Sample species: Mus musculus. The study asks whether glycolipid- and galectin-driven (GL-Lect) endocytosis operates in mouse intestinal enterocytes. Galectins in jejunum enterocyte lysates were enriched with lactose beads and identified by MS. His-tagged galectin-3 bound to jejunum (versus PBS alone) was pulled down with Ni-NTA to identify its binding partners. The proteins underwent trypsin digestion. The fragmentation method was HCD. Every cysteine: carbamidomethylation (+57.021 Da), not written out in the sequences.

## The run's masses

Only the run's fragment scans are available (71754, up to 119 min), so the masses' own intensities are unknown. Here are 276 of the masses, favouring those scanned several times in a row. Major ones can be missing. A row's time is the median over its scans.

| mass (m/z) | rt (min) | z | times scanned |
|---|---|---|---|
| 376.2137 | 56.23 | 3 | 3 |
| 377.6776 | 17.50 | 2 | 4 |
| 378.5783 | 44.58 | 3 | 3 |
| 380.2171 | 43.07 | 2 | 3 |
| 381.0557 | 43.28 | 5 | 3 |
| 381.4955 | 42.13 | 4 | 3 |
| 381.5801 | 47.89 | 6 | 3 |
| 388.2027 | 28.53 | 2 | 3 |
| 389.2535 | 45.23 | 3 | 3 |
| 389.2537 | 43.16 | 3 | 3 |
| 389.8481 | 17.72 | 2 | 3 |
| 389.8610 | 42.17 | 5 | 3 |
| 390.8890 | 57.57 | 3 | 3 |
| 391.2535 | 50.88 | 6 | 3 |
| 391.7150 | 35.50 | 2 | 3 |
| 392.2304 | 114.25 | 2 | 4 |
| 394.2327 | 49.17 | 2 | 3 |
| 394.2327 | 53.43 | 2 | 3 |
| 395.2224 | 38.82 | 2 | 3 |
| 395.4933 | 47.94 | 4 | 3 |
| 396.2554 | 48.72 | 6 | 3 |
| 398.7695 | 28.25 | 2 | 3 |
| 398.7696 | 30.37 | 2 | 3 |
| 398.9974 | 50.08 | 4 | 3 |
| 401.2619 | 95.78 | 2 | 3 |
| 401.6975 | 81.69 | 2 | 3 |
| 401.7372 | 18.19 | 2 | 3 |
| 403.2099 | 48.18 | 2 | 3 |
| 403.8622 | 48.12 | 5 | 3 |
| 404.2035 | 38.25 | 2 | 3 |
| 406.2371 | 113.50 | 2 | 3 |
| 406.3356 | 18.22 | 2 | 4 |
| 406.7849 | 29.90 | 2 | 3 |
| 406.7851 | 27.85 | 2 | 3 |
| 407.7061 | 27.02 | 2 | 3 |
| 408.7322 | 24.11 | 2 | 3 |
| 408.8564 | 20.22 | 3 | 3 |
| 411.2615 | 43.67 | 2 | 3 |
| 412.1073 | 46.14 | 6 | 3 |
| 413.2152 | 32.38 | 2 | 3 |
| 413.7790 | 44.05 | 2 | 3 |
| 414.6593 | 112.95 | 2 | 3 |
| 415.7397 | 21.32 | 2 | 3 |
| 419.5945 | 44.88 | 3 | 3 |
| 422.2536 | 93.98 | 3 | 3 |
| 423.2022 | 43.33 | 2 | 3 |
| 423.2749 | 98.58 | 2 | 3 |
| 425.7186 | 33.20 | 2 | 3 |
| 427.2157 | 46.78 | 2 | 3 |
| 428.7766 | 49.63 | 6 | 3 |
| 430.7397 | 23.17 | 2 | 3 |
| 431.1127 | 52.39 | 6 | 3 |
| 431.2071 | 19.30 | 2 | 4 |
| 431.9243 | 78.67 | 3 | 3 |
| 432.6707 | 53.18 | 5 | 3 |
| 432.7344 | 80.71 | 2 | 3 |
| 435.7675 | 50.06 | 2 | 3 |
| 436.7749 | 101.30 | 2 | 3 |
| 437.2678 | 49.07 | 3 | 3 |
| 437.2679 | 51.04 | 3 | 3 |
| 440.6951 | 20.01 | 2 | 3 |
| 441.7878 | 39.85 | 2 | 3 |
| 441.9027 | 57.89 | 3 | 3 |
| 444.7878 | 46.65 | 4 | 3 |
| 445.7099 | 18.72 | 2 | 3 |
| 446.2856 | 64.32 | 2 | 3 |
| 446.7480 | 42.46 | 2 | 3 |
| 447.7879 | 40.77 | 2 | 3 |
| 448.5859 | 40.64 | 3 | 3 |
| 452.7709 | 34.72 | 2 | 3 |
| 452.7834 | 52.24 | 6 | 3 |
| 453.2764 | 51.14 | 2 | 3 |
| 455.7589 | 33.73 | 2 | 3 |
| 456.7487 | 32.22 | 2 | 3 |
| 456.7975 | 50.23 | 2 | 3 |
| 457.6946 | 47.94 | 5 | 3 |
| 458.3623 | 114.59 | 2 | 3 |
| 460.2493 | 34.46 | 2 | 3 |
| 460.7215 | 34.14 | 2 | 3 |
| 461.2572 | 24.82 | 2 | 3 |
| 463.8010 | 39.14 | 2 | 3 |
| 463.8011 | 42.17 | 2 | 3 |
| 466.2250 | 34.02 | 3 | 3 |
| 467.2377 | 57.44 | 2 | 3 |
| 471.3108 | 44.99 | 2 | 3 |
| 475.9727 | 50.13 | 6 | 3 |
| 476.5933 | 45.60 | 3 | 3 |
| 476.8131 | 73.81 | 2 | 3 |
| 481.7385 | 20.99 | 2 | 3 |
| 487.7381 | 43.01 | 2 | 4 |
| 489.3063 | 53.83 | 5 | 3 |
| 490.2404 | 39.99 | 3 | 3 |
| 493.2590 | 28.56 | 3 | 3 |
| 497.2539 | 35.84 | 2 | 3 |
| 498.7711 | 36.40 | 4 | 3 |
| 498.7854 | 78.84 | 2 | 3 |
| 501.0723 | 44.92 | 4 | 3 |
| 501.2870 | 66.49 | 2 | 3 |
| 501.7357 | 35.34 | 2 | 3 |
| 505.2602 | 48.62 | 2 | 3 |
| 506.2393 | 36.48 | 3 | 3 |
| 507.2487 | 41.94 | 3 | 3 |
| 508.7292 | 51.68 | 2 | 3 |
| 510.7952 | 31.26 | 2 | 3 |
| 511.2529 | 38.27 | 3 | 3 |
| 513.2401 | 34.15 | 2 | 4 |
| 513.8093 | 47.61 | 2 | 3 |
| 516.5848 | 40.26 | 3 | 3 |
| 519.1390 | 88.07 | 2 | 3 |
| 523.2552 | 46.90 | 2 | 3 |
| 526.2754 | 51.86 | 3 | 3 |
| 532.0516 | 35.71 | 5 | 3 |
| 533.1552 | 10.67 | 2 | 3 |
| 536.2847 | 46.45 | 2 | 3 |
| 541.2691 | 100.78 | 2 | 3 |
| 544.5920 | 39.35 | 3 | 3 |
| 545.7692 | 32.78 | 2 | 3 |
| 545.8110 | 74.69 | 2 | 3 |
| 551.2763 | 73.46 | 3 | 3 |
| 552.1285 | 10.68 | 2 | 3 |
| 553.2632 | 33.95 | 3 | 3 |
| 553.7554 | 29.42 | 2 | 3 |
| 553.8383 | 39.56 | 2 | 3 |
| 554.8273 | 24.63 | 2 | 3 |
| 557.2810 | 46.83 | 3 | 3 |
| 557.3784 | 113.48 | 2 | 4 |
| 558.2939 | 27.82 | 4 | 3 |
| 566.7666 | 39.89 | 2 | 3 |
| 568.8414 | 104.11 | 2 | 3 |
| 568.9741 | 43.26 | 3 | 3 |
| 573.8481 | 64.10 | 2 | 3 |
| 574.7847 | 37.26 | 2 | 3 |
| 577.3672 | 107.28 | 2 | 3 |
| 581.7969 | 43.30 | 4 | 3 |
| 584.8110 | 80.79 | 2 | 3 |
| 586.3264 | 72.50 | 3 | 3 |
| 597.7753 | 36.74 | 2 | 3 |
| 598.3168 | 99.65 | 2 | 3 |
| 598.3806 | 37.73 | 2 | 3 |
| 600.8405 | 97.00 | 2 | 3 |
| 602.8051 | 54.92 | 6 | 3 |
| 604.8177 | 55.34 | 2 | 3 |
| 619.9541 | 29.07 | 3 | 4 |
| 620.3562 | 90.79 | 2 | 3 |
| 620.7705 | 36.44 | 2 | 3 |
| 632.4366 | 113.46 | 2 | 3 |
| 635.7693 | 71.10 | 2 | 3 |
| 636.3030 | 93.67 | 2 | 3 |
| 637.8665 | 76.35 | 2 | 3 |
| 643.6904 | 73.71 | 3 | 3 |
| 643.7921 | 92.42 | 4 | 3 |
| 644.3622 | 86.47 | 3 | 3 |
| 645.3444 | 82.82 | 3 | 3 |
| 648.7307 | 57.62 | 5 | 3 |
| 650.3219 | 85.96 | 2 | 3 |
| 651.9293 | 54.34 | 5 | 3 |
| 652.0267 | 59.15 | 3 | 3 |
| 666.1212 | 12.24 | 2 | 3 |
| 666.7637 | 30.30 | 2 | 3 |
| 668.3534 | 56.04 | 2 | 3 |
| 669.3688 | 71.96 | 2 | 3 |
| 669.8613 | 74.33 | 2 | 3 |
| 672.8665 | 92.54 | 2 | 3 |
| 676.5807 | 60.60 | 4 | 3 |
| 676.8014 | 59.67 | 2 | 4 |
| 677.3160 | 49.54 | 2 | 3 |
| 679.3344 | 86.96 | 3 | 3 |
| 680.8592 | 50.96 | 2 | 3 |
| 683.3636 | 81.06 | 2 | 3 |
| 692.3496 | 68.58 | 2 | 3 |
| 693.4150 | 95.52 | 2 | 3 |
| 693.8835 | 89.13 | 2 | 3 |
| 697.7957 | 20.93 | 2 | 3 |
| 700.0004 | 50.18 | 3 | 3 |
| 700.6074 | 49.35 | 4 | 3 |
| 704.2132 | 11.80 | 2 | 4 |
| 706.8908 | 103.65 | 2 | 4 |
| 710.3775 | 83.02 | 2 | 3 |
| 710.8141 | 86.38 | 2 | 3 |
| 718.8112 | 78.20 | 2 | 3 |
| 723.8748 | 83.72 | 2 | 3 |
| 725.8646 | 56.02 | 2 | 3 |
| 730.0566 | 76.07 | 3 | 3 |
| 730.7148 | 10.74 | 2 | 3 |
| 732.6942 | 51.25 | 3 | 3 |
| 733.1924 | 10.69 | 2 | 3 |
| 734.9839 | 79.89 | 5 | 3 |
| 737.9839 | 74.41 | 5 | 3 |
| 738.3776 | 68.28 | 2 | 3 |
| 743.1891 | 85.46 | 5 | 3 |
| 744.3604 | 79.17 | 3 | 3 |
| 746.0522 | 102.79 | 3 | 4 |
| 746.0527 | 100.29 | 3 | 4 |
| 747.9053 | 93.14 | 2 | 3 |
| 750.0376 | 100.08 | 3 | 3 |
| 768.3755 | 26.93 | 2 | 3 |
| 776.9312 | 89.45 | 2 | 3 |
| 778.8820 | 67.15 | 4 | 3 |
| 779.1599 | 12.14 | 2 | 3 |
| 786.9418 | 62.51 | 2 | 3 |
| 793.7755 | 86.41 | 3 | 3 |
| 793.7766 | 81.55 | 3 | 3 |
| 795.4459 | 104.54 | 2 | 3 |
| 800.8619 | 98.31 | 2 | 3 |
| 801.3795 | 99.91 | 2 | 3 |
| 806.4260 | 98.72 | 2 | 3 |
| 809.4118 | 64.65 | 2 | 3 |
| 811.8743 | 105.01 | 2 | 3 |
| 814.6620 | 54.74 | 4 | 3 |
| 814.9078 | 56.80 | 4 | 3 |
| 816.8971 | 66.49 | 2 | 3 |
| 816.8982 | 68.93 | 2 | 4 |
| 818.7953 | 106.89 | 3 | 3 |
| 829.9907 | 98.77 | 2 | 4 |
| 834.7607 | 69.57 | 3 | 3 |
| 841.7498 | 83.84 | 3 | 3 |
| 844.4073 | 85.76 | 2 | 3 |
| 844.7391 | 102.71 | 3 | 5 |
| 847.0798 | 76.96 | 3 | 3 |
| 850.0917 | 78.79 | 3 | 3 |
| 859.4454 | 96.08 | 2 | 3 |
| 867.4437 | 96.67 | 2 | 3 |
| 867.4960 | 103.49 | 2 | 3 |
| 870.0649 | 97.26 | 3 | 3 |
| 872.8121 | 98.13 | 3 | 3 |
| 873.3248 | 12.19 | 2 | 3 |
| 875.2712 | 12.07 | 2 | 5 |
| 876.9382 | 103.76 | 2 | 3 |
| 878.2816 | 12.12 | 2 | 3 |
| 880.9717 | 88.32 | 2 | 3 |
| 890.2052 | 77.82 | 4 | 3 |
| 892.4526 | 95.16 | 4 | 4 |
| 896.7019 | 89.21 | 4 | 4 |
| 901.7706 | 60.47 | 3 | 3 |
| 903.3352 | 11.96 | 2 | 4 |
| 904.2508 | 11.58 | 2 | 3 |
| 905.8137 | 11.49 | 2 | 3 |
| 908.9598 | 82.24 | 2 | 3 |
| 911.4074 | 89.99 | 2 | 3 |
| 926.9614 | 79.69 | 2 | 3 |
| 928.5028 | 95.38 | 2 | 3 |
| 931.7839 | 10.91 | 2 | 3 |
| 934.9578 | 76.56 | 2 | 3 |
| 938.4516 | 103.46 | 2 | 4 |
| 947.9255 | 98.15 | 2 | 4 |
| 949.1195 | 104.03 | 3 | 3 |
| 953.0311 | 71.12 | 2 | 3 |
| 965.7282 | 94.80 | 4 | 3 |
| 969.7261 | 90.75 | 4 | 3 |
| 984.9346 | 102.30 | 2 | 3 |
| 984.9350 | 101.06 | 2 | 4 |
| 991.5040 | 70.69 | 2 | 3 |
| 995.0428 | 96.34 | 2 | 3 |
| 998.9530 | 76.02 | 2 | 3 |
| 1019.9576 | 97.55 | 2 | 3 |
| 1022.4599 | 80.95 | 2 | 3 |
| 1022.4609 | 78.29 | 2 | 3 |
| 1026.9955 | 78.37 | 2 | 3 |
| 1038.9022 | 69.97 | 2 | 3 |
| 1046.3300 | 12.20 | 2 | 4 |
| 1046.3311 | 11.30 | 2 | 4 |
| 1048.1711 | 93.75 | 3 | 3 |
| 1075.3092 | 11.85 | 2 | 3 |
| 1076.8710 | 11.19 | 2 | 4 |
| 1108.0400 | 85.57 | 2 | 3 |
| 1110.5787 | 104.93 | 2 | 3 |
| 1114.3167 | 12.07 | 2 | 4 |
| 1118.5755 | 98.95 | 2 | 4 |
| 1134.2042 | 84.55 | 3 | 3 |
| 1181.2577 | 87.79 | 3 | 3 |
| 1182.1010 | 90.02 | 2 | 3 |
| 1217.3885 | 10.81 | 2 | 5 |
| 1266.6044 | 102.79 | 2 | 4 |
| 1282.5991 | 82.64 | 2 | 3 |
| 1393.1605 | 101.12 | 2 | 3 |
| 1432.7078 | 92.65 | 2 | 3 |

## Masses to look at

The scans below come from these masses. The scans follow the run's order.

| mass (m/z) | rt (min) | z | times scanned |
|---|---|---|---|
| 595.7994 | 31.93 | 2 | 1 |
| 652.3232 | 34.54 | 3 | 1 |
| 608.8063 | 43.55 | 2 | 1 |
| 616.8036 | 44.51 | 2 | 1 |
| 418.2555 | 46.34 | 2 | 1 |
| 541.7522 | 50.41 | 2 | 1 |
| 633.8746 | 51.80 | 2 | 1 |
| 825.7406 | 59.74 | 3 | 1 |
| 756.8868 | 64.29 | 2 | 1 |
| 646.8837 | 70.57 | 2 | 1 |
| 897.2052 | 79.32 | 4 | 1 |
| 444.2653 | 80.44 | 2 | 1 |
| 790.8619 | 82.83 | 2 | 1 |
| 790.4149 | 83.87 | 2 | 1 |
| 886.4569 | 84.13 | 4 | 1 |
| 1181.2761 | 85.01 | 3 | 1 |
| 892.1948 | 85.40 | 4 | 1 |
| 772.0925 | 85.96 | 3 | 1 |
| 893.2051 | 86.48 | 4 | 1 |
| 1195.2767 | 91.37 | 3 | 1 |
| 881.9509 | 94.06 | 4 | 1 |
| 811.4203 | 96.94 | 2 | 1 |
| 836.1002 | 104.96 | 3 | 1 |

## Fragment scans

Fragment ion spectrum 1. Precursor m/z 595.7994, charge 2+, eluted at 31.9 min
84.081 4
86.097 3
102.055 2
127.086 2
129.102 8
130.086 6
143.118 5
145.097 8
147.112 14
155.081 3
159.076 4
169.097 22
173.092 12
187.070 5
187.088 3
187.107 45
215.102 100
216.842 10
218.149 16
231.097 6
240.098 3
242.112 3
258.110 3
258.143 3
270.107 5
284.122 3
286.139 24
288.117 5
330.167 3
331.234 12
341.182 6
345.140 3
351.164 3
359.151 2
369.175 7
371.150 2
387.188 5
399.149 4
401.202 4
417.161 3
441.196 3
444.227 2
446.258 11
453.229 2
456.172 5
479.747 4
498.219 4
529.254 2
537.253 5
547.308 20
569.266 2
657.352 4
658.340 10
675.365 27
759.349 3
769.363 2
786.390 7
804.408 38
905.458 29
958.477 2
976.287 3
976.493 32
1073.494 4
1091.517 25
Candidate: VDATEQTDLAK
Estimated probability: 99%
Explained peaks:
* 147.112 = y(1)
* 218.149 = y(2)
* 331.234 = y(3)
* 446.258 = y(4)
* 547.308 = y(5)
* 675.365 = y(6)
* 804.408 = y(7)
* 905.458 = y(8)
* 453.229 = y(8)²⁺
* 976.493 = y(9)
* 1091.517 = y(10)
* 215.102 = b(2)
* 286.139 = b(3)
* 387.188 = b(4)
* 129.102 = y(1)-H2O
* 130.086 = y(1)-NH3
* 657.352 = y(6)-H2O
* 658.340 = y(6)-NH3
* 786.390 = y(7)-H2O
* 444.227 = y(8)-H2O²⁺
* 958.477 = y(9)-H2O
* 479.747 = y(9)-H2O²⁺
* 537.253 = y(10)-H2O²⁺
* 369.175 = b(4)-H2O
* 498.219 = b(5)-H2O
* 187.107 = a(2)
* 258.143 = a(3)
* 145.097 = internal AT-CO
* 155.081 = internal AT-H2O
* 159.076 = internal DA-CO
* 173.092 = internal AT
* 187.070 = internal DA
* 231.097 = internal TE
* 240.098 = internal EQ-H2O
* 258.110 = internal EQ
* 270.107 = internal DAT-H2O
* 288.117 = internal DAT
* 330.167 = internal TDL
* 345.140 = internal QTD
* 401.202 = internal TDLA
* 417.161 = internal DATE
* 84.081 = immonium K-NH3
* 86.097 = immonium L/I
* 102.055 = immonium E

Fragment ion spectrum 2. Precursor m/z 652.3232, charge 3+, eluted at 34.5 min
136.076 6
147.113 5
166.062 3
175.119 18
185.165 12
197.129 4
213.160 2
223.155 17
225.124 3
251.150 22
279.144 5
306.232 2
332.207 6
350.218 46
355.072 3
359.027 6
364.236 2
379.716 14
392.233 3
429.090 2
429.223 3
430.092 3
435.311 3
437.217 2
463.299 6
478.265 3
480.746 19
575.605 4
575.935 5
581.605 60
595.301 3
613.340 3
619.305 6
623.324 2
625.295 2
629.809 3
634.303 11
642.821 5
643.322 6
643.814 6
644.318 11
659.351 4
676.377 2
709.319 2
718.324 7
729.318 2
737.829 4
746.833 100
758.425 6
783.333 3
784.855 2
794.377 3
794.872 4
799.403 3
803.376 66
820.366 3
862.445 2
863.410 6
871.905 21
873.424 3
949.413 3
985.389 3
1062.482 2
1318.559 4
Candidate: VIHLGEGSSDSDQAIRDR
Estimated probability: 90%
Explained peaks:
* 175.119 = y(1)
* 758.425 = y(6)
* 379.716 = y(6)²⁺
* 480.746 = y(8)²⁺
* 625.295 = y(11)²⁺
* 718.324 = y(13)²⁺
* 746.833 = y(14)²⁺
* 803.376 = y(15)²⁺
* 871.905 = y(16)²⁺
* 581.605 = y(16)³⁺
* 619.305 = y(17)³⁺
* 213.160 = b(2)
* 350.218 = b(3)
* 463.299 = b(4)
* 429.223 = y(3)-NH3
* 613.340 = y(5)-NH3
* 709.319 = y(13)-H2O²⁺
* 737.829 = y(14)-H2O²⁺
* 794.377 = y(15)-H2O²⁺
* 332.207 = b(3)-H2O
* 862.445 = b(9)-H2O
* 185.165 = a(2)
* 435.311 = a(4)
* 223.155 = internal IH-CO
* 251.150 = internal IH
* 364.236 = internal IHL
* 794.872 = y(15)-H2O²⁺ iso1

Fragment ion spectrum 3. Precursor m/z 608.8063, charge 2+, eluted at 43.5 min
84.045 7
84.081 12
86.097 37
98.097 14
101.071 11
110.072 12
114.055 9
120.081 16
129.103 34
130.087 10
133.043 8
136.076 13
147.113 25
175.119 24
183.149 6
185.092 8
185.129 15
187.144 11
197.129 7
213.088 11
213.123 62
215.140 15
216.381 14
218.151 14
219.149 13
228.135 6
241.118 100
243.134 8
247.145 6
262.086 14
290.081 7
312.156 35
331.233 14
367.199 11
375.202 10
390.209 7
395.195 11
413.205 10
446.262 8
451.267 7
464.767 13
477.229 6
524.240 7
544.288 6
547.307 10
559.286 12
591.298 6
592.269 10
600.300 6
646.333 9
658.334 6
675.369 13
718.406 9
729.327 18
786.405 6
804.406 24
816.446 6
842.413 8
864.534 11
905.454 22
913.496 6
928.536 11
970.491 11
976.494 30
Against scan 1, this peptide measures about 26.01 Da heavier. Shared peaks include that scan's y(2), y(3), y(4), y(5), y(6), y(7), y(8) and y(9). Moved by the same mass: scan 1's b(2) to 241.118, b(3) to 312.156, b(4) to 413.205.
Candidate: [Delta:H(2)C(2)]-VDATEQTDLAK
Estimated probability: 85%
Also possible: something else, 15%
Explained peaks:
* 147.113 = y(1)
* 218.151 = y(2)
* 331.233 = y(3)
* 446.262 = y(4)
* 547.307 = y(5)
* 675.369 = y(6)
* 804.406 = y(7)
* 905.454 = y(8)
* 976.494 = y(9)
* 241.118 = b(2)
* 312.156 = b(3)
* 413.205 = b(4)
* 129.103 = y(1)-H2O
* 130.087 = y(1)-NH3
* 658.334 = y(6)-NH3
* 786.405 = y(7)-H2O
* 395.195 = b(4)-H2O
* 524.240 = b(5)-H2O
* 98.097 = a(1)
* 213.123 = a(2)
* 600.300 = parent-NH3²⁺
* 185.129 = internal LA
* 84.045 = immonium E-H2O
* 84.081 = immonium K-NH3
* 86.097 = immonium L/I
* 101.071 = immonium Q

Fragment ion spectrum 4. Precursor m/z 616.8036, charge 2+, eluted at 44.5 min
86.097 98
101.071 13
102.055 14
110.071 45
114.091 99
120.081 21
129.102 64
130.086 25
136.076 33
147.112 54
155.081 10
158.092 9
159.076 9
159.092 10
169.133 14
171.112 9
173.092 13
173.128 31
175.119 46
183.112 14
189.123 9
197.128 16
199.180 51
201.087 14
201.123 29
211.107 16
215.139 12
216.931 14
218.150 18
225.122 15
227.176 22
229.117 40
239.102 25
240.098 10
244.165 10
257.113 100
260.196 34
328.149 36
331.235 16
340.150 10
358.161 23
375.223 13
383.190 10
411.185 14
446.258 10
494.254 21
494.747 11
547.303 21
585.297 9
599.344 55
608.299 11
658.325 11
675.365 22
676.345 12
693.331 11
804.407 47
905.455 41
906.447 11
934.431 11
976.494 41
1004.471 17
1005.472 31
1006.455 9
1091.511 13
Compared with scan 1, the neutral mass is about 42.01 Da heavier. Recurring here: that scan's y(3), y(4), y(5), y(6), y(7), y(8), y(9) and y(10). Moved by the same mass: scan 1's b(2) to 257.113, b(3) to 328.149.
Candidate: [Acetyl]-VDATEQTDLAK
Estimated probability: 85%
Also possible: something else, 15%
Explained peaks:
* 147.112 = y(1)
* 218.150 = y(2)
* 331.235 = y(3)
* 446.258 = y(4)
* 547.303 = y(5)
* 675.365 = y(6)
* 804.407 = y(7)
* 905.455 = y(8)
* 976.494 = y(9)
* 1091.511 = y(10)
* 257.113 = b(2)
* 328.149 = b(3)
* 129.102 = y(1)-H2O
* 130.086 = y(1)-NH3
* 201.123 = y(2)-NH3
* 239.102 = b(2)-H2O
* 411.185 = b(4)-H2O
* 114.091 = a(1)
* 229.117 = a(2)
* 155.081 = internal AT-H2O
* 173.092 = internal AT
* 86.097 = immonium L/I
* 101.071 = immonium Q
* 102.055 = immonium E

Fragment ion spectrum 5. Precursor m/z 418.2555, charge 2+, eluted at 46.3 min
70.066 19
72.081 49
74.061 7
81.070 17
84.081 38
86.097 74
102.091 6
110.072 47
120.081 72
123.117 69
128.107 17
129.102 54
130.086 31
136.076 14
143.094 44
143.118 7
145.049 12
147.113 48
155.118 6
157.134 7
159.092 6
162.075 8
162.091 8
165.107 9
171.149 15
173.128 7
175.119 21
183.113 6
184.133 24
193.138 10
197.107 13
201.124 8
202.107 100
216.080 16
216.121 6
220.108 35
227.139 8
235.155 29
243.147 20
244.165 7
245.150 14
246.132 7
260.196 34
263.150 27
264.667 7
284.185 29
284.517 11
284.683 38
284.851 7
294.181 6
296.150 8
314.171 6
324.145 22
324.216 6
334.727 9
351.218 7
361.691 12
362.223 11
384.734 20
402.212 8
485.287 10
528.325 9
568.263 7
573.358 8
Candidate: [Delta:H(2)C(2)]-VHVVDLK
Estimated probability: 50%
Also possible: something else, 50%
Explained peaks:
* 147.113 = y(1)
* 260.196 = y(2)
* 573.358 = y(5)
* 263.150 = b(2)
* 129.102 = y(1)-H2O
* 130.086 = y(1)-NH3
* 235.155 = a(2)
* 314.171 = internal VVD
* 72.081 = immonium V
* 84.081 = immonium K-NH3
* 86.097 = immonium L/I
* 110.072 = immonium H

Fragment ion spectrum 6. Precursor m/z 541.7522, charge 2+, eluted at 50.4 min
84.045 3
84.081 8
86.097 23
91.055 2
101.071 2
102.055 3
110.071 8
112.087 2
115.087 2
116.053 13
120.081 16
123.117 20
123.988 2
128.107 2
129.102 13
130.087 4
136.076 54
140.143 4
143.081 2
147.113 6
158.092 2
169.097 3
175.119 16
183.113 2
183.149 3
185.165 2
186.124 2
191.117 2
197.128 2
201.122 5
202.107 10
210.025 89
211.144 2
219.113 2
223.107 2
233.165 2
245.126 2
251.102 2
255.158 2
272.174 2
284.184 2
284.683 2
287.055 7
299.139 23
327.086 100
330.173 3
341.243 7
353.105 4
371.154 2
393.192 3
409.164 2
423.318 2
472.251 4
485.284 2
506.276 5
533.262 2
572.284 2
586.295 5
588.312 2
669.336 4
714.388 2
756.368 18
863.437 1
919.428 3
Candidate: YYSYLMSR
Estimated probability: 99%
Explained peaks:
* 175.119 = y(1)
* 393.192 = y(3)
* 506.276 = y(4)
* 669.336 = y(5)
* 756.368 = y(6)
* 919.428 = y(7)
* 158.092 = y(1)-NH3
* 245.126 = y(2)-NH3
* 299.139 = a(2)
* 86.097 = immonium L/I
* 112.087 = immonium R-NH3
* 136.076 = immonium Y

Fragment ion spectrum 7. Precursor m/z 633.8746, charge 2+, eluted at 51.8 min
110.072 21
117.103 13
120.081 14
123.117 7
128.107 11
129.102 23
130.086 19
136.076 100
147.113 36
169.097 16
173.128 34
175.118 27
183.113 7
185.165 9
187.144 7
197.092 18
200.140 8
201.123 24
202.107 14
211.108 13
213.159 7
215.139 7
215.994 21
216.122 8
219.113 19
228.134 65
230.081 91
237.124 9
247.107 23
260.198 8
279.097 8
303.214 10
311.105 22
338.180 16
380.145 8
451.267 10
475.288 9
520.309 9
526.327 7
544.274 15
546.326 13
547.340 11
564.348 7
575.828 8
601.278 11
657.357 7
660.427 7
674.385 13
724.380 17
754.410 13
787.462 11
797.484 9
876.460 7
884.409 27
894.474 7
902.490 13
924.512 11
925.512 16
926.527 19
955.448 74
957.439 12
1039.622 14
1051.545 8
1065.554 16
Candidate: VQIEHISSLIK
Estimated probability: 99%
Explained peaks:
* 147.113 = y(1)
* 260.198 = y(2)
* 547.340 = y(5)
* 660.427 = y(6)
* 797.484 = y(7)
* 926.527 = y(8)
* 1039.622 = y(9)
* 520.309 = y(9)²⁺
* 228.134 = b(2)
* 894.474 = b(8)
* 129.102 = y(1)-H2O
* 130.086 = y(1)-NH3
* 575.828 = y(10)-NH3²⁺
* 211.108 = b(2)-NH3
* 876.460 = b(8)-H2O
* 200.140 = a(2)
* 110.072 = immonium H
Probably co-isolated: YM[Oxidation]ACCLLYR, charge 2, m/z 633.28; its peaks: y(1) 175.118, b(2) 311.105, y(2) 338.180, y(3) 451.267, y(4) 564.348, y(5) 724.380, y(6) 884.409, y(7) 955.448

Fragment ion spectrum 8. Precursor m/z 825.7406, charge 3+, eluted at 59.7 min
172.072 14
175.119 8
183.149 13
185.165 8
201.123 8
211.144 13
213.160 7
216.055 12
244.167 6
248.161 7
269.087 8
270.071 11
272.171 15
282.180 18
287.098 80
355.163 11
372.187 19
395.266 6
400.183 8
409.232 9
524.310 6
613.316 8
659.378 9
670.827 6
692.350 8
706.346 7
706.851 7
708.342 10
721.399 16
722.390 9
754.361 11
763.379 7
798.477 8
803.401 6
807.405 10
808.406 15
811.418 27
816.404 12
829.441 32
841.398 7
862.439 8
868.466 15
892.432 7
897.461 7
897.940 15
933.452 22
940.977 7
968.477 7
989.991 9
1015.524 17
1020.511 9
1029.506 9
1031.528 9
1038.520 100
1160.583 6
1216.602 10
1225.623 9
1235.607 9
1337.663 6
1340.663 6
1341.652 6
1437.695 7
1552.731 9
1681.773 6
Candidate: GNDIPLALESTNTEKEASLDETK
Estimated probability: 99%
Explained peaks:
* 248.161 = y(2)
* 692.350 = y(6)
* 763.379 = y(7)
* 892.432 = y(8)
* 1020.511 = y(9)
* 1552.731 = y(14)
* 1681.773 = y(15)
* 841.398 = y(15)²⁺
* 897.940 = y(16)²⁺
* 933.452 = y(17)²⁺
* 989.991 = y(18)²⁺
* 1038.520 = y(19)²⁺
* 172.072 = b(2)
* 287.098 = b(3)
* 400.183 = b(4)
* 1225.623 = b(12)
* 1029.506 = y(19)-H2O²⁺
* 269.087 = b(3)-H2O
* 270.071 = b(3)-NH3
* 1437.695 = b(14)-H2O
* 372.187 = a(4)
* 183.149 = internal IP-CO
* 201.123 = internal SL
* 211.144 = internal IP
* 282.180 = internal PLA
* 395.266 = internal IPLA
* 524.310 = internal PLALE

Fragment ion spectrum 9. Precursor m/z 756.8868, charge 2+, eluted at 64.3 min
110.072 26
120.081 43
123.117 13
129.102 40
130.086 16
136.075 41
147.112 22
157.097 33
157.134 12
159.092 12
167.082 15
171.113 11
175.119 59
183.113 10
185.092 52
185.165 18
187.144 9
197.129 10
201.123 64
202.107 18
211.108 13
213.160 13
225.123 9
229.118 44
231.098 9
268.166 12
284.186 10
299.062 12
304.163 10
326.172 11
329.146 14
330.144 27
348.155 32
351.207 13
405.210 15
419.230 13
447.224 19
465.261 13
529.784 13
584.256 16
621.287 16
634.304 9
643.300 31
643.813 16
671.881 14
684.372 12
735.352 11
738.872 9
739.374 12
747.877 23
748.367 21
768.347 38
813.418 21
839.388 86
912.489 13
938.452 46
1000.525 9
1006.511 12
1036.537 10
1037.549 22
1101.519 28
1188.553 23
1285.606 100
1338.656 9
Candidate: [Gln->pyro-Glu]-QLTEEVEQLRER
Estimated probability: 99%
Explained peaks:
* 175.119 = y(1)
* 304.163 = y(2)
* 465.261 = y(7)²⁺
* 529.784 = y(8)²⁺
* 225.123 = b(2)
* 326.172 = b(3)
* 584.256 = b(5)
* 1338.656 = b(11)
* 684.372 = y(5)-NH3
* 813.418 = y(6)-NH3
* 912.489 = y(7)-NH3
* 197.129 = a(2)
* 747.877 = parent-H2O²⁺
* 748.367 = parent-NH3²⁺

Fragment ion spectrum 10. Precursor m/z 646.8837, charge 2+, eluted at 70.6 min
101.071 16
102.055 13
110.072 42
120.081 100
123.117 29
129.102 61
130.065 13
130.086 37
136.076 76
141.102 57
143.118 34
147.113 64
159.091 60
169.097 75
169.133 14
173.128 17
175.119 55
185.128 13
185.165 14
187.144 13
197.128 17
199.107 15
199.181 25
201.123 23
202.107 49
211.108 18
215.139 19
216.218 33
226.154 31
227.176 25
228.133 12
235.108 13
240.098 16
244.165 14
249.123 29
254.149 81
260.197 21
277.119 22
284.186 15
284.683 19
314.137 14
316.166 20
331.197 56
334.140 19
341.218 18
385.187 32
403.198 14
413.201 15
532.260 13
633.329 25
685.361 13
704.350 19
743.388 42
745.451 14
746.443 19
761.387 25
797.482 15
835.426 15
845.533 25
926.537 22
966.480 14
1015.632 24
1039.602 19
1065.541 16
Against scan 7, this peptide measures about 26.02 Da heavier. The peaks in common include scan 7's y(1), y(2), y(7), y(8) and y(9). Moved by the same mass: that scan's b(2) to 254.149.
Candidate: [Delta:H(2)C(2)]-VQIEHISSLIK
Estimated probability: 90%
Explained peaks:
* 147.113 = y(1)
* 260.197 = y(2)
* 797.482 = y(7)
* 926.537 = y(8)
* 1039.602 = y(9)
* 254.149 = b(2)
* 633.329 = b(5)
* 129.102 = y(1)-H2O
* 130.086 = y(1)-NH3
* 226.154 = a(2)
* 101.071 = immonium Q
* 102.055 = immonium E
* 110.072 = immonium H

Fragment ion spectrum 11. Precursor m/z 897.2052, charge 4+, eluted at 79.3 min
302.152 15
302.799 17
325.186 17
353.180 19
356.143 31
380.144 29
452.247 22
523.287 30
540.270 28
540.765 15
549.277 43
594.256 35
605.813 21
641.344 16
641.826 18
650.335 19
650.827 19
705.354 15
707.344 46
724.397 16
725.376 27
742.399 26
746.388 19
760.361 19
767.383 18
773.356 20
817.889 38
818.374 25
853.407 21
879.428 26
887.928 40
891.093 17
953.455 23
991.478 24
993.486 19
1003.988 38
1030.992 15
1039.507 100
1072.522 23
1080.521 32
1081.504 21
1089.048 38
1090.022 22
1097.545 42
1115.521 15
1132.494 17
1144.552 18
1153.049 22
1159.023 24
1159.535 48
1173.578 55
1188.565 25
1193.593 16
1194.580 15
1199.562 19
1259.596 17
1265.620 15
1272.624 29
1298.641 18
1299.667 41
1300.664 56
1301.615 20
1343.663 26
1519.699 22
Candidate: QSKPVTTPEEIAQVATISANGDKDIGNIIS[Formyl]DAM[Oxidation]K
Estimated probability: 35%
Also possible: something else, 65%
Explained peaks:
* 817.889 = y(15)²⁺
* 853.407 = y(16)²⁺
* 953.455 = y(18)²⁺
* 1003.988 = y(19)²⁺
* 1039.507 = y(20)²⁺
* 1089.048 = y(21)²⁺
* 1153.049 = y(22)²⁺
* 742.399 = b(7)
* 1097.545 = b(10)
* 549.277 = b(10)²⁺
* 605.813 = b(11)²⁺
* 641.344 = b(12)²⁺
* 705.354 = b(13)²⁺
* 887.928 = y(17)-H2O²⁺
* 1030.992 = y(20)-NH3²⁺
* 1144.552 = y(22)-NH3²⁺
* 1300.664 = y(25)-H2O²⁺
* 523.287 = b(5)-NH3
* 724.397 = b(7)-H2O
* 725.376 = b(7)-NH3
* 1080.521 = b(10)-NH3
* 540.270 = b(10)-H2O²⁺
* 540.765 = b(10)-NH3²⁺
* 1193.593 = b(11)-NH3
* 746.388 = b(14)-NH3²⁺
* 356.143 = internal PEE

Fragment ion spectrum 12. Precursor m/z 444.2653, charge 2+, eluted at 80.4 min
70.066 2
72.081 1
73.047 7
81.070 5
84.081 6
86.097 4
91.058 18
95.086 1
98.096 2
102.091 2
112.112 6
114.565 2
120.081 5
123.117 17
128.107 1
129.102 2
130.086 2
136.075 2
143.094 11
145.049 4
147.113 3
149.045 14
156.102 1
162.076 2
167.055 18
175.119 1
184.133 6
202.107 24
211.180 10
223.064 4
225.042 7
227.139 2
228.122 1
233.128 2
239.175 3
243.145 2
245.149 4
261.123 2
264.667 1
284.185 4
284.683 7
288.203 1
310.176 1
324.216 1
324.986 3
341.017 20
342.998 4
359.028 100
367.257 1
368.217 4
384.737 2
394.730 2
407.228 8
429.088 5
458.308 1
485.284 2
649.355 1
Candidate: [Delta:H(2)C(2)]-IVEIPYK
Estimated probability: 40%
Also possible: something else, 60%
Explained peaks:
* 147.113 = y(1)
* 310.176 = y(2)
* 407.228 = y(3)
* 649.355 = y(5)
* 239.175 = b(2)
* 368.217 = b(3)
* 129.102 = y(1)-H2O
* 130.086 = y(1)-NH3
* 112.112 = a(1)
* 211.180 = a(2)
* 70.066 = immonium P
* 72.081 = immonium V
* 84.081 = immonium K-NH3
* 86.097 = immonium L/I
* 136.075 = immonium Y

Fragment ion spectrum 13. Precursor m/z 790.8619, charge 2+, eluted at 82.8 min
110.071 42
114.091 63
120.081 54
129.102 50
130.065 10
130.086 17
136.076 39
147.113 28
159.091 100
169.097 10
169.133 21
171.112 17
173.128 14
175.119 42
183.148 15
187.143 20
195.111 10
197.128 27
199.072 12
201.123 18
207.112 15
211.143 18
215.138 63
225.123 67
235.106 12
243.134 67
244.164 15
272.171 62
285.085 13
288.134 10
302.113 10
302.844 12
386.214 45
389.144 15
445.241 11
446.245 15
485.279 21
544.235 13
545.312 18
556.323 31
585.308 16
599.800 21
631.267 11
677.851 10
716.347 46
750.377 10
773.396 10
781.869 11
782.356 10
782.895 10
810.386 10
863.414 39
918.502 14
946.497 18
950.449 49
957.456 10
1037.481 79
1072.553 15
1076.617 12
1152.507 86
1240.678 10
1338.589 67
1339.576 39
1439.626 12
Candidate: [Acetyl]-VTWDSSFCAVNPR
Estimated probability: 90%
Explained peaks:
* 175.119 = y(1)
* 272.171 = y(2)
* 386.214 = y(3)
* 485.279 = y(4)
* 556.323 = y(5)
* 716.347 = y(6)
* 863.414 = y(7)
* 950.449 = y(8)
* 1037.481 = y(9)
* 1152.507 = y(10)
* 1338.589 = y(11)
* 1439.626 = y(12)
* 243.134 = b(2)
* 544.235 = b(4)
* 631.267 = b(5)
* 225.123 = b(2)-H2O
* 114.091 = a(1)
* 215.138 = a(2)
* 782.356 = parent-NH3²⁺
* 171.112 = internal AV
* 207.112 = internal SF-CO
* 235.106 = internal SF
* 288.134 = internal TW
* 302.113 = internal WD
* 389.144 = internal WDS
* 120.081 = immonium F
* 159.091 = immonium W

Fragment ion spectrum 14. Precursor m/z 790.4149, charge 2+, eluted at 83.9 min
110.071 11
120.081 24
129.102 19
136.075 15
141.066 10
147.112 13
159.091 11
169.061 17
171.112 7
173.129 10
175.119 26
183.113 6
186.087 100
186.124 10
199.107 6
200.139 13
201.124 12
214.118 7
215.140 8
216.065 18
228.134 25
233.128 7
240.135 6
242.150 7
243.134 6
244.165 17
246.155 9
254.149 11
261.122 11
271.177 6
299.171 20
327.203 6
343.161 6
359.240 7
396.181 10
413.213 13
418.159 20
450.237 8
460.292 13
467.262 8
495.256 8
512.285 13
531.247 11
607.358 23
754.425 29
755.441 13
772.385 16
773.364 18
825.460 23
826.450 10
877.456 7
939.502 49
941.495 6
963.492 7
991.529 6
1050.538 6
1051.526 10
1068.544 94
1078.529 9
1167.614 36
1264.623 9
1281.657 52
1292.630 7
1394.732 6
Candidate: ANINVENAFFTLAR
Estimated probability: 99%
Explained peaks:
* 175.119 = y(1)
* 246.155 = y(2)
* 359.240 = y(3)
* 460.292 = y(4)
* 607.358 = y(5)
* 754.425 = y(6)
* 825.460 = y(7)
* 939.502 = y(8)
* 1068.544 = y(9)
* 1167.614 = y(10)
* 1281.657 = y(11)
* 1394.732 = y(12)
* 186.087 = b(2)
* 299.171 = b(3)
* 413.213 = b(4)
* 512.285 = b(5)
* 1050.538 = y(9)-H2O
* 1051.526 = y(9)-NH3
* 1264.623 = y(11)-NH3
* 169.061 = b(2)-NH3
* 495.256 = b(5)-NH3
* 271.177 = a(3)
* 186.124 = internal NV-CO
* 200.139 = internal NI-CO
* 214.118 = internal NV
* 215.140 = internal TL
* 228.134 = internal NI
* 327.203 = internal INV
* 343.161 = internal NVE
* 120.081 = immonium F

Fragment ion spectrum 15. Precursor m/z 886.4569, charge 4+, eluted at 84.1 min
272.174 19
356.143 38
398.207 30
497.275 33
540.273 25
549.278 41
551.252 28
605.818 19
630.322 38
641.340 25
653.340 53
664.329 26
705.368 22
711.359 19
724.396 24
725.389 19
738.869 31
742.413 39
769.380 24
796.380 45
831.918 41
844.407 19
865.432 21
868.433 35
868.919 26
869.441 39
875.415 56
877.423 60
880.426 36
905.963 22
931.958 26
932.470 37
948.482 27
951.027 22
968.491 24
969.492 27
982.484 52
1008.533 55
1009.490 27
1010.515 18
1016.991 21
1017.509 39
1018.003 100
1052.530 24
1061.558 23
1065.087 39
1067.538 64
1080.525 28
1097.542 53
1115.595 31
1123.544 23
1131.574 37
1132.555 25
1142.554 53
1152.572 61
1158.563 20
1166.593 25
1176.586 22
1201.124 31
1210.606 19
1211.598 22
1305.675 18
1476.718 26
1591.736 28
Candidate: QSKPVTTPEEIAQVATISAN[Deamidated]GDKDIGNIISDAMK
Estimated probability: 98%
Explained peaks:
* 551.252 = y(5)
* 664.329 = y(6)
* 948.482 = y(9)
* 1061.558 = y(10)
* 1176.586 = y(11)
* 1476.718 = y(14)
* 738.869 = y(14)²⁺
* 1591.736 = y(15)
* 796.380 = y(15)²⁺
* 831.918 = y(16)²⁺
* 875.415 = y(17)²⁺
* 931.958 = y(18)²⁺
* 982.484 = y(19)²⁺
* 1018.003 = y(20)²⁺
* 1067.538 = y(21)²⁺
* 1131.574 = y(22)²⁺
* 742.413 = b(7)
* 968.491 = b(9)
* 1097.542 = b(10)
* 549.278 = b(10)²⁺
* 605.818 = b(11)²⁺
* 641.340 = b(12)²⁺
* 705.368 = b(13)²⁺
* 1158.563 = y(11)-H2O
* 1009.490 = y(20)-NH3²⁺
* 724.396 = b(7)-H2O
* 725.389 = b(7)-NH3
* 1080.525 = b(10)-NH3
* 540.273 = b(10)-H2O²⁺
* 932.470 = b(18)-NH3²⁺
* 356.143 = internal PEE
* 969.492 = b(9) iso1

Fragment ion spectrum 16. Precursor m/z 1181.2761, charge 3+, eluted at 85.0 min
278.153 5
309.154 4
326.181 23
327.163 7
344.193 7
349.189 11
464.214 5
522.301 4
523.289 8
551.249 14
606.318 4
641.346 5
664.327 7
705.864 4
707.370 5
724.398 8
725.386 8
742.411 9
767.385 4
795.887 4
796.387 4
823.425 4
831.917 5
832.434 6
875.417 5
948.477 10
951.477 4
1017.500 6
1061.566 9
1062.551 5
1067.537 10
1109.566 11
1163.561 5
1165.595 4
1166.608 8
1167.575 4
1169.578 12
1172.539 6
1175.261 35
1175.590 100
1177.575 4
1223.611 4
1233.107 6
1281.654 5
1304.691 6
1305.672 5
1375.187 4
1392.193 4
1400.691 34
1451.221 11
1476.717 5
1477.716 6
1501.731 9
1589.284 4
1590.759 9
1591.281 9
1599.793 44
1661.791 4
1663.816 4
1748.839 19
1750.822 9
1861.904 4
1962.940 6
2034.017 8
Against scan 15, the neutral mass is about 0.99 Da lighter. The peaks in common include that scan's b(7), b(12)²⁺, y(5), y(6), y(9), y(10) and y(14). Moved by the same mass, divided by the ion's charge: that scan's y(15) to 1590.759, y(15)²⁺ to 795.887, y(20)²⁺ to 1017.500.
Candidate: QSKPVTTPEEIAQVATISANGDKDIGNIISDAMK
Estimated probability: 99%
Explained peaks:
* 278.153 = y(2)
* 349.189 = y(3)
* 464.214 = y(4)
* 551.249 = y(5)
* 664.327 = y(6)
* 948.477 = y(9)
* 1061.566 = y(10)
* 1304.691 = y(12)
* 1476.717 = y(14)
* 1590.759 = y(15)
* 795.887 = y(15)²⁺
* 1661.791 = y(16)
* 1748.839 = y(17)
* 1861.904 = y(18)
* 1962.940 = y(19)
* 2034.017 = y(20)
* 1017.500 = y(20)²⁺
* 1166.608 = y(23)²⁺
* 1400.691 = y(27)²⁺
* 1451.221 = y(28)²⁺
* 1501.731 = y(29)²⁺
* 1599.793 = y(31)²⁺
* 1109.566 = y(32)³⁺
* 344.193 = b(3)
* 742.411 = b(7)
* 1281.654 = b(12)
* 641.346 = b(12)²⁺
* 1392.193 = y(27)-NH3²⁺
* 1591.281 = y(31)-NH3²⁺
* 326.181 = b(3)-H2O
* 327.163 = b(3)-NH3
* 522.301 = b(5)-H2O
* 523.289 = b(5)-NH3
* 724.398 = b(7)-H2O
* 725.386 = b(7)-NH3
* 951.477 = b(9)-NH3
* 1663.816 = b(16)-NH3
* 832.434 = b(16)-NH3²⁺
* 1175.261 = parent-H2O³⁺
* 1175.590 = parent-NH3³⁺
* 796.387 = y(15)²⁺ iso1
* 1477.716 = y(14) iso1

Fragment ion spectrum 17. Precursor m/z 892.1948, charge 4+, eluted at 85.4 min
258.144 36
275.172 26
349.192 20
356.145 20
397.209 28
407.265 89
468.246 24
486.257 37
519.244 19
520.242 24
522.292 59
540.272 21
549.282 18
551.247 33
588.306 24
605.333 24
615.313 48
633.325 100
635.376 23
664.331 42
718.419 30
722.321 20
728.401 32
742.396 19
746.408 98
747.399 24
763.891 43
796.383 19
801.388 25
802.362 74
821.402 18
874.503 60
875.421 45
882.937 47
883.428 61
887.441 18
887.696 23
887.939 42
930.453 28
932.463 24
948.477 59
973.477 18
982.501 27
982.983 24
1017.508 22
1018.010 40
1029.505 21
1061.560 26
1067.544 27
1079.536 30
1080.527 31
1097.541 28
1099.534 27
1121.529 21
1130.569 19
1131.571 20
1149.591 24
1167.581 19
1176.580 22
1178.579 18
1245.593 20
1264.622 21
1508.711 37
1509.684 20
Candidate: QSKPVTTPEEIAQVATISANGDKDIGNIISDAMK, carrying an aluminium ion in place of three protons (+23.958 Da) at an undetermined site
Estimated probability: 40%
Also possible: something else, 60%
Explained peaks:
* 349.192 = y(3)
* 551.247 = y(5)
* 664.331 = y(6)
* 948.477 = y(9)
* 1061.560 = y(10)
* 1176.580 = y(11)
* 1029.505 = y(20)²⁺
* 1178.579 = y(23)²⁺
* 742.396 = b(7)
* 1097.541 = b(10)
* 549.282 = b(10)²⁺
* 930.453 = b(27)³⁺
* 1079.536 = b(10)-H2O
* 1080.527 = b(10)-NH3
* 540.272 = b(10)-H2O²⁺
* 1264.622 = b(12)-NH3
* 887.696 = parent-H2O⁴⁺
* 887.939 = parent-NH3⁴⁺
* 356.145 = internal PEE

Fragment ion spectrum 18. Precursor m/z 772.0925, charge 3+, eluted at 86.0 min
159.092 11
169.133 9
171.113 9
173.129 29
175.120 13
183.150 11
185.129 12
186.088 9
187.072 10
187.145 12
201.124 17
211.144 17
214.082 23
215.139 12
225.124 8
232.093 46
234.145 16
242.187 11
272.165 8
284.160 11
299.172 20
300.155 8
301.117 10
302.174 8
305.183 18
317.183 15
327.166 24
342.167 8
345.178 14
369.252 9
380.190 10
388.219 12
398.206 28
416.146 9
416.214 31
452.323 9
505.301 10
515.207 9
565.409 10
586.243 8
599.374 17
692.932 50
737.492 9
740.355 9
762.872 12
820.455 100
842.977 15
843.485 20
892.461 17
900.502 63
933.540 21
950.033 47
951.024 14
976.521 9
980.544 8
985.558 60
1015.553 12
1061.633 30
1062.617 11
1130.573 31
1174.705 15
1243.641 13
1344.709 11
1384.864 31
Candidate: SGSLAVDNADPILKIPFASIASK
Estimated probability: 99%
Explained peaks:
* 234.145 = y(2)
* 305.183 = y(3)
* 505.301 = y(5)
* 820.455 = y(8)
* 933.540 = y(9)
* 1061.633 = y(10)
* 1174.705 = y(11)
* 1384.864 = y(13)
* 692.932 = y(13)²⁺
* 842.977 = y(16)²⁺
* 900.502 = y(17)²⁺
* 950.033 = y(18)²⁺
* 985.558 = y(19)²⁺
* 232.093 = b(3)
* 345.178 = b(4)
* 416.214 = b(5)
* 201.124 = y(4)-NH3²⁺
* 214.082 = b(3)-H2O
* 327.166 = b(4)-H2O
* 398.206 = b(5)-H2O
* 317.183 = a(4)
* 388.219 = a(5)
* 171.113 = internal AV
* 183.150 = internal PI-CO
* 185.129 = internal LA
* 186.088 = internal NA
* 187.072 = internal AD
* 211.144 = internal PI
* 242.187 = internal LK
* 301.117 = internal DNA
* 452.323 = internal PILK
* 565.409 = internal PILKI
* 843.485 = y(16)²⁺ iso1

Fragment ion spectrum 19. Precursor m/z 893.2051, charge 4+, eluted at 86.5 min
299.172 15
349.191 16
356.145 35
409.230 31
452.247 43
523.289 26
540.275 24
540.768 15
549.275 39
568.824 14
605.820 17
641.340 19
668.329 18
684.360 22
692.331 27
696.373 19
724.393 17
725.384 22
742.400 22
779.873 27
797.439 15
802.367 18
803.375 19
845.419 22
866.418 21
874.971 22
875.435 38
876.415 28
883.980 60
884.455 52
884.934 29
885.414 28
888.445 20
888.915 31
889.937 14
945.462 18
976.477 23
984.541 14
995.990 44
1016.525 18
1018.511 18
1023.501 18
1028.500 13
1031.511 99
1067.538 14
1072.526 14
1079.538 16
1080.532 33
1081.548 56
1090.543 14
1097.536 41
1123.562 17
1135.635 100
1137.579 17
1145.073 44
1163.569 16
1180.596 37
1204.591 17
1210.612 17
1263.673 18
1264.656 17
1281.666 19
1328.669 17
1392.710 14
Candidate: QSKPVTTPEEIAQVATISANGDKDIGNIIS[Formyl]DAMK
Estimated probability: 40%
Also possible: something else, 60%
Explained peaks:
* 349.191 = y(3)
* 692.331 = y(6)
* 976.477 = y(9)
* 1204.591 = y(11)
* 845.419 = y(16)²⁺
* 888.915 = y(17)²⁺
* 945.462 = y(18)²⁺
* 995.990 = y(19)²⁺
* 1031.511 = y(20)²⁺
* 1145.073 = y(22)²⁺
* 1180.596 = y(23)²⁺
* 742.400 = b(7)
* 1097.536 = b(10)
* 549.275 = b(10)²⁺
* 1210.612 = b(11)
* 605.820 = b(11)²⁺
* 1281.666 = b(12)
* 641.340 = b(12)²⁺
* 884.455 = b(26)³⁺
* 1072.526 = y(10)-NH3
* 523.289 = b(5)-NH3
* 724.393 = b(7)-H2O
* 725.384 = b(7)-NH3
* 1079.538 = b(10)-H2O
* 1080.532 = b(10)-NH3
* 540.275 = b(10)-H2O²⁺
* 540.768 = b(10)-NH3²⁺
* 1263.673 = b(12)-H2O
* 1264.656 = b(12)-NH3
* 1392.710 = b(13)-NH3
* 696.373 = b(13)-H2O²⁺
* 299.172 = internal AQV
* 356.145 = internal PEE
* 668.329 = internal PEEIAQ

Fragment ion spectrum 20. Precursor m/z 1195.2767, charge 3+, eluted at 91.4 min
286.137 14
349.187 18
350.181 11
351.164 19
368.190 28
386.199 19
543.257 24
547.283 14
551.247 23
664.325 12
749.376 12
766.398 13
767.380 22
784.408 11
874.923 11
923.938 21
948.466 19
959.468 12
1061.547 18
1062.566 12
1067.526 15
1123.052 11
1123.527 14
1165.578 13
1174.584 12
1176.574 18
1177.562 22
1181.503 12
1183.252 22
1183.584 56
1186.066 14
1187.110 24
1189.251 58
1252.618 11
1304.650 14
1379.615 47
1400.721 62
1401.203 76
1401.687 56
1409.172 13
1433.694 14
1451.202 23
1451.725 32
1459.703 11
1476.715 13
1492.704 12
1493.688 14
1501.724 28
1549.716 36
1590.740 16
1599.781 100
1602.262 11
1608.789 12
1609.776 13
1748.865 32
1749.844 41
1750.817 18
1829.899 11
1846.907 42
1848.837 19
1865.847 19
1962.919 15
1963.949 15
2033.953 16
Candidate: [Acetyl]-QSKPVTTPEEIAQVATISANGDKDIGNIISDAMK
Estimated probability: 35%
Also possible: something else, 65%
Explained peaks:
* 349.187 = y(3)
* 551.247 = y(5)
* 664.325 = y(6)
* 948.466 = y(9)
* 1061.547 = y(10)
* 1176.574 = y(11)
* 1304.650 = y(12)
* 1476.715 = y(14)
* 1590.740 = y(15)
* 1748.865 = y(17)
* 874.923 = y(17)²⁺
* 1962.919 = y(19)
* 2033.953 = y(20)
* 1400.721 = y(27)²⁺
* 1451.202 = y(28)²⁺
* 1501.724 = y(29)²⁺
* 1599.781 = y(31)²⁺
* 386.199 = b(3)
* 784.408 = b(7)
* 1252.618 = b(11)
* 1451.725 = b(13)
* 1401.687 = y(13)-H2O
* 1459.703 = y(14)-NH3
* 1492.704 = y(29)-H2O²⁺
* 368.190 = b(3)-H2O
* 766.398 = b(7)-H2O
* 767.380 = b(7)-NH3
* 1433.694 = b(13)-H2O
* 1609.776 = b(31)-NH3²⁺
* 1189.251 = parent-H2O³⁺
* 286.137 = internal DIG

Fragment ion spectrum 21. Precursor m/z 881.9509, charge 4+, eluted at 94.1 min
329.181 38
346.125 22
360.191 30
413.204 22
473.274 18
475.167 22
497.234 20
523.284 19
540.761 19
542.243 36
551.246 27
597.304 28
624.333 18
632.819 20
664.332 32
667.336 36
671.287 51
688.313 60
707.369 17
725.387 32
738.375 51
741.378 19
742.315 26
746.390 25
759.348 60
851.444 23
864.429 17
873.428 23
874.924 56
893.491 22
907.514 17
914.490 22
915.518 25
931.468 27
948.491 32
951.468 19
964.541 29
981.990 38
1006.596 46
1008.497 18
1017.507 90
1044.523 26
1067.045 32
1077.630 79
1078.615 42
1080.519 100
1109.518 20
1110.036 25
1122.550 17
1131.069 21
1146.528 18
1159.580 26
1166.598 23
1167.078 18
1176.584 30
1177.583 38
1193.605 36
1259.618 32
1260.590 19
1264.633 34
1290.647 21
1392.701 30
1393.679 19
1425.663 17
Relative to scan 16, the neutral mass is about 17.03 Da lighter. The peaks in common include that scan's y(5), y(6), y(9), y(20)²⁺ and y(23)²⁺. Shifted by that mass, divided by the ion's charge: scan 16's b(7) to 725.387, b(12) to 1264.633, b(12)²⁺ to 632.819.
Candidate: [Gln->pyro-Glu]-QSKPVTTPEEIAQVATISANGDKDIGNIISDAMK
Estimated probability: 90%
Explained peaks:
* 551.246 = y(5)
* 664.332 = y(6)
* 948.491 = y(9)
* 1176.584 = y(11)
* 874.924 = y(17)²⁺
* 931.468 = y(18)²⁺
* 981.990 = y(19)²⁺
* 1017.507 = y(20)²⁺
* 1067.045 = y(21)²⁺
* 1131.069 = y(22)²⁺
* 1166.598 = y(23)²⁺
* 523.284 = b(5)
* 624.333 = b(6)
* 725.387 = b(7)
* 951.468 = b(9)
* 1080.519 = b(10)
* 540.761 = b(10)²⁺
* 1193.605 = b(11)
* 597.304 = b(11)²⁺
* 1264.633 = b(12)
* 632.819 = b(12)²⁺
* 1392.701 = b(13)
* 746.390 = b(14)²⁺
* 1044.523 = y(10)-NH3
* 1159.580 = y(11)-NH3
* 1008.497 = y(20)-H2O²⁺
* 1122.550 = y(22)-NH3²⁺
* 707.369 = b(7)-H2O
* 1177.583 = y(11) iso1

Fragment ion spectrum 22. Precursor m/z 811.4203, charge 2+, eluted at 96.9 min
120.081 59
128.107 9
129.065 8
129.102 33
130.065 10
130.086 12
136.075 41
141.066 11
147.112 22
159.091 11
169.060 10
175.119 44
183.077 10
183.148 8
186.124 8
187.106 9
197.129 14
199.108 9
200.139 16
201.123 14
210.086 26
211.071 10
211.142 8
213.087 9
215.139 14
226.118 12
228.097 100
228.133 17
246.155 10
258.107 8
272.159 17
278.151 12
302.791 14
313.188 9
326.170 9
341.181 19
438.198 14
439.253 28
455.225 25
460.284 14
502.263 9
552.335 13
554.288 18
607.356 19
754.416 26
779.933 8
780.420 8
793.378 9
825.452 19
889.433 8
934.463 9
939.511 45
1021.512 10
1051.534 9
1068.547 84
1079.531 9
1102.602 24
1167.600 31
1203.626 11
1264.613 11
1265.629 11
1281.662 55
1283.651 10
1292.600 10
Compared with scan 14, the neutral mass is about 42.01 Da heavier. The peaks in common include scan 14's y(4), y(5), y(6), y(7), y(8), y(9), y(10) and y(11). Moved by the same mass: that scan's b(2) to 228.097, b(3) to 341.181, b(4) to 455.225, b(5) to 554.288.
Candidate: [Acetyl]-ANINVENAFFTLAR
Estimated probability: 80%
Also possible: something else, 20%
Explained peaks:
* 175.119 = y(1)
* 246.155 = y(2)
* 460.284 = y(4)
* 607.356 = y(5)
* 754.416 = y(6)
* 825.452 = y(7)
* 939.511 = y(8)
* 1068.547 = y(9)
* 1167.600 = y(10)
* 1281.662 = y(11)
* 228.097 = b(2)
* 341.181 = b(3)
* 455.225 = b(4)
* 554.288 = b(5)
* 1051.534 = y(9)-NH3
* 1264.613 = y(11)-NH3
* 210.086 = b(2)-H2O
* 211.071 = b(2)-NH3
* 438.198 = b(4)-NH3
* 313.188 = a(3)
* 197.129 = internal TL-H2O
* 200.139 = internal NI-CO
* 215.139 = internal TL
* 228.133 = internal NI
* 120.081 = immonium F

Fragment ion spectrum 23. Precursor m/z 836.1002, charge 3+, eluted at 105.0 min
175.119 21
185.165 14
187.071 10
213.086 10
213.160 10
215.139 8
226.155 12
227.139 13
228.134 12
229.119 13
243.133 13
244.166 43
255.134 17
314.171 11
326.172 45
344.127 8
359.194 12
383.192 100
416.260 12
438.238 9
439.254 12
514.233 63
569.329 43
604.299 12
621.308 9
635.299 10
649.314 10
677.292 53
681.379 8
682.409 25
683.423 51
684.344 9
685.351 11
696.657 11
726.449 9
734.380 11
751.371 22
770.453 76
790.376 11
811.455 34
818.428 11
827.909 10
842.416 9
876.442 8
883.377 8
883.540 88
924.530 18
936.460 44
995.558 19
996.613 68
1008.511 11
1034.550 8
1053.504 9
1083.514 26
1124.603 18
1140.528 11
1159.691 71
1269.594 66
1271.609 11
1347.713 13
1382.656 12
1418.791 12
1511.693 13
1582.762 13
Candidate: [Acetyl]-IREYFGQFGEIEAIELPIDPK
Estimated probability: 30%
Also possible: something else, 70%
Explained peaks:
* 244.166 = y(2)
* 359.194 = y(3)
* 569.329 = y(5)
* 682.409 = y(6)
* 811.455 = y(7)
* 924.530 = y(8)
* 995.558 = y(9)
* 1124.603 = y(10)
* 604.299 = b(4)
* 751.371 = b(5)
* 936.460 = b(7)
* 1083.514 = b(8)
* 1140.528 = b(9)
* 1269.594 = b(10)
* 635.299 = b(10)²⁺
* 1382.656 = b(11)
* 1511.693 = b(12)
* 1582.762 = b(13)
* 226.155 = y(2)-H2O
* 227.139 = y(2)-NH3
* 790.376 = b(6)-H2O
* 314.171 = internal IEA
* 439.254 = internal LPID

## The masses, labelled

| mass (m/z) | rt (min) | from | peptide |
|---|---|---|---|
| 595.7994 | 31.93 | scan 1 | VDATEQTDLAK |
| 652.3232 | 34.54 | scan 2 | VIHLGEGSSDSDQAIRDR |
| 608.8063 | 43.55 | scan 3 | [Delta:H(2)C(2)]-VDATEQTDLAK |
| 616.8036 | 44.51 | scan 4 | [Acetyl]-VDATEQTDLAK |
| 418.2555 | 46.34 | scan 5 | [Delta:H(2)C(2)]-VHVVDLK (only a guess) |
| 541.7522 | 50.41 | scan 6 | YYSYLMSR |
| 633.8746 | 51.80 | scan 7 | VQIEHISSLIK |
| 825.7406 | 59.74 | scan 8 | GNDIPLALESTNTEKEASLDETK |
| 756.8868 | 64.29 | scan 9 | [Gln->pyro-Glu]-QLTEEVEQLRER |
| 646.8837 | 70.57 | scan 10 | [Delta:H(2)C(2)]-VQIEHISSLIK |
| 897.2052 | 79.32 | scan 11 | QSKPVTTPEEIAQVATISANGDKDIGNIIS[Formyl]DAM[Oxidation]K (only a guess) |
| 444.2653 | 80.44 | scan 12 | [Delta:H(2)C(2)]-IVEIPYK (only a guess) |
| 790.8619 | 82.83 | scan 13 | [Acetyl]-VTWDSSFCAVNPR |
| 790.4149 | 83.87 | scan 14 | ANINVENAFFTLAR |
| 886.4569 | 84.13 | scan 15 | QSKPVTTPEEIAQVATISAN[Deamidated]GDKDIGNIISDAMK |
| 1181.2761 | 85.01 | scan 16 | QSKPVTTPEEIAQVATISANGDKDIGNIISDAMK |
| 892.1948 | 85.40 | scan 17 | QSKPVTTPEEIAQVATISANGDKDIGNIISDAMK plus an aluminium ion in place of three protons (+23.958 Da), site not determined (only a guess) |
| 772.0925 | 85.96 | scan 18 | SGSLAVDNADPILKIPFASIASK |
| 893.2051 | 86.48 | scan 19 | QSKPVTTPEEIAQVATISANGDKDIGNIIS[Formyl]DAMK (only a guess) |
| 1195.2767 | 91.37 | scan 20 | [Acetyl]-QSKPVTTPEEIAQVATISANGDKDIGNIISDAMK (only a guess) |
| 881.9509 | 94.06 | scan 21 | [Gln->pyro-Glu]-QSKPVTTPEEIAQVATISANGDKDIGNIISDAMK |
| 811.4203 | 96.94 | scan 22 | [Acetyl]-ANINVENAFFTLAR (uncertain) |
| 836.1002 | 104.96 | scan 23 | [Acetyl]-IREYFGQFGEIEAIELPIDPK (only a guess) |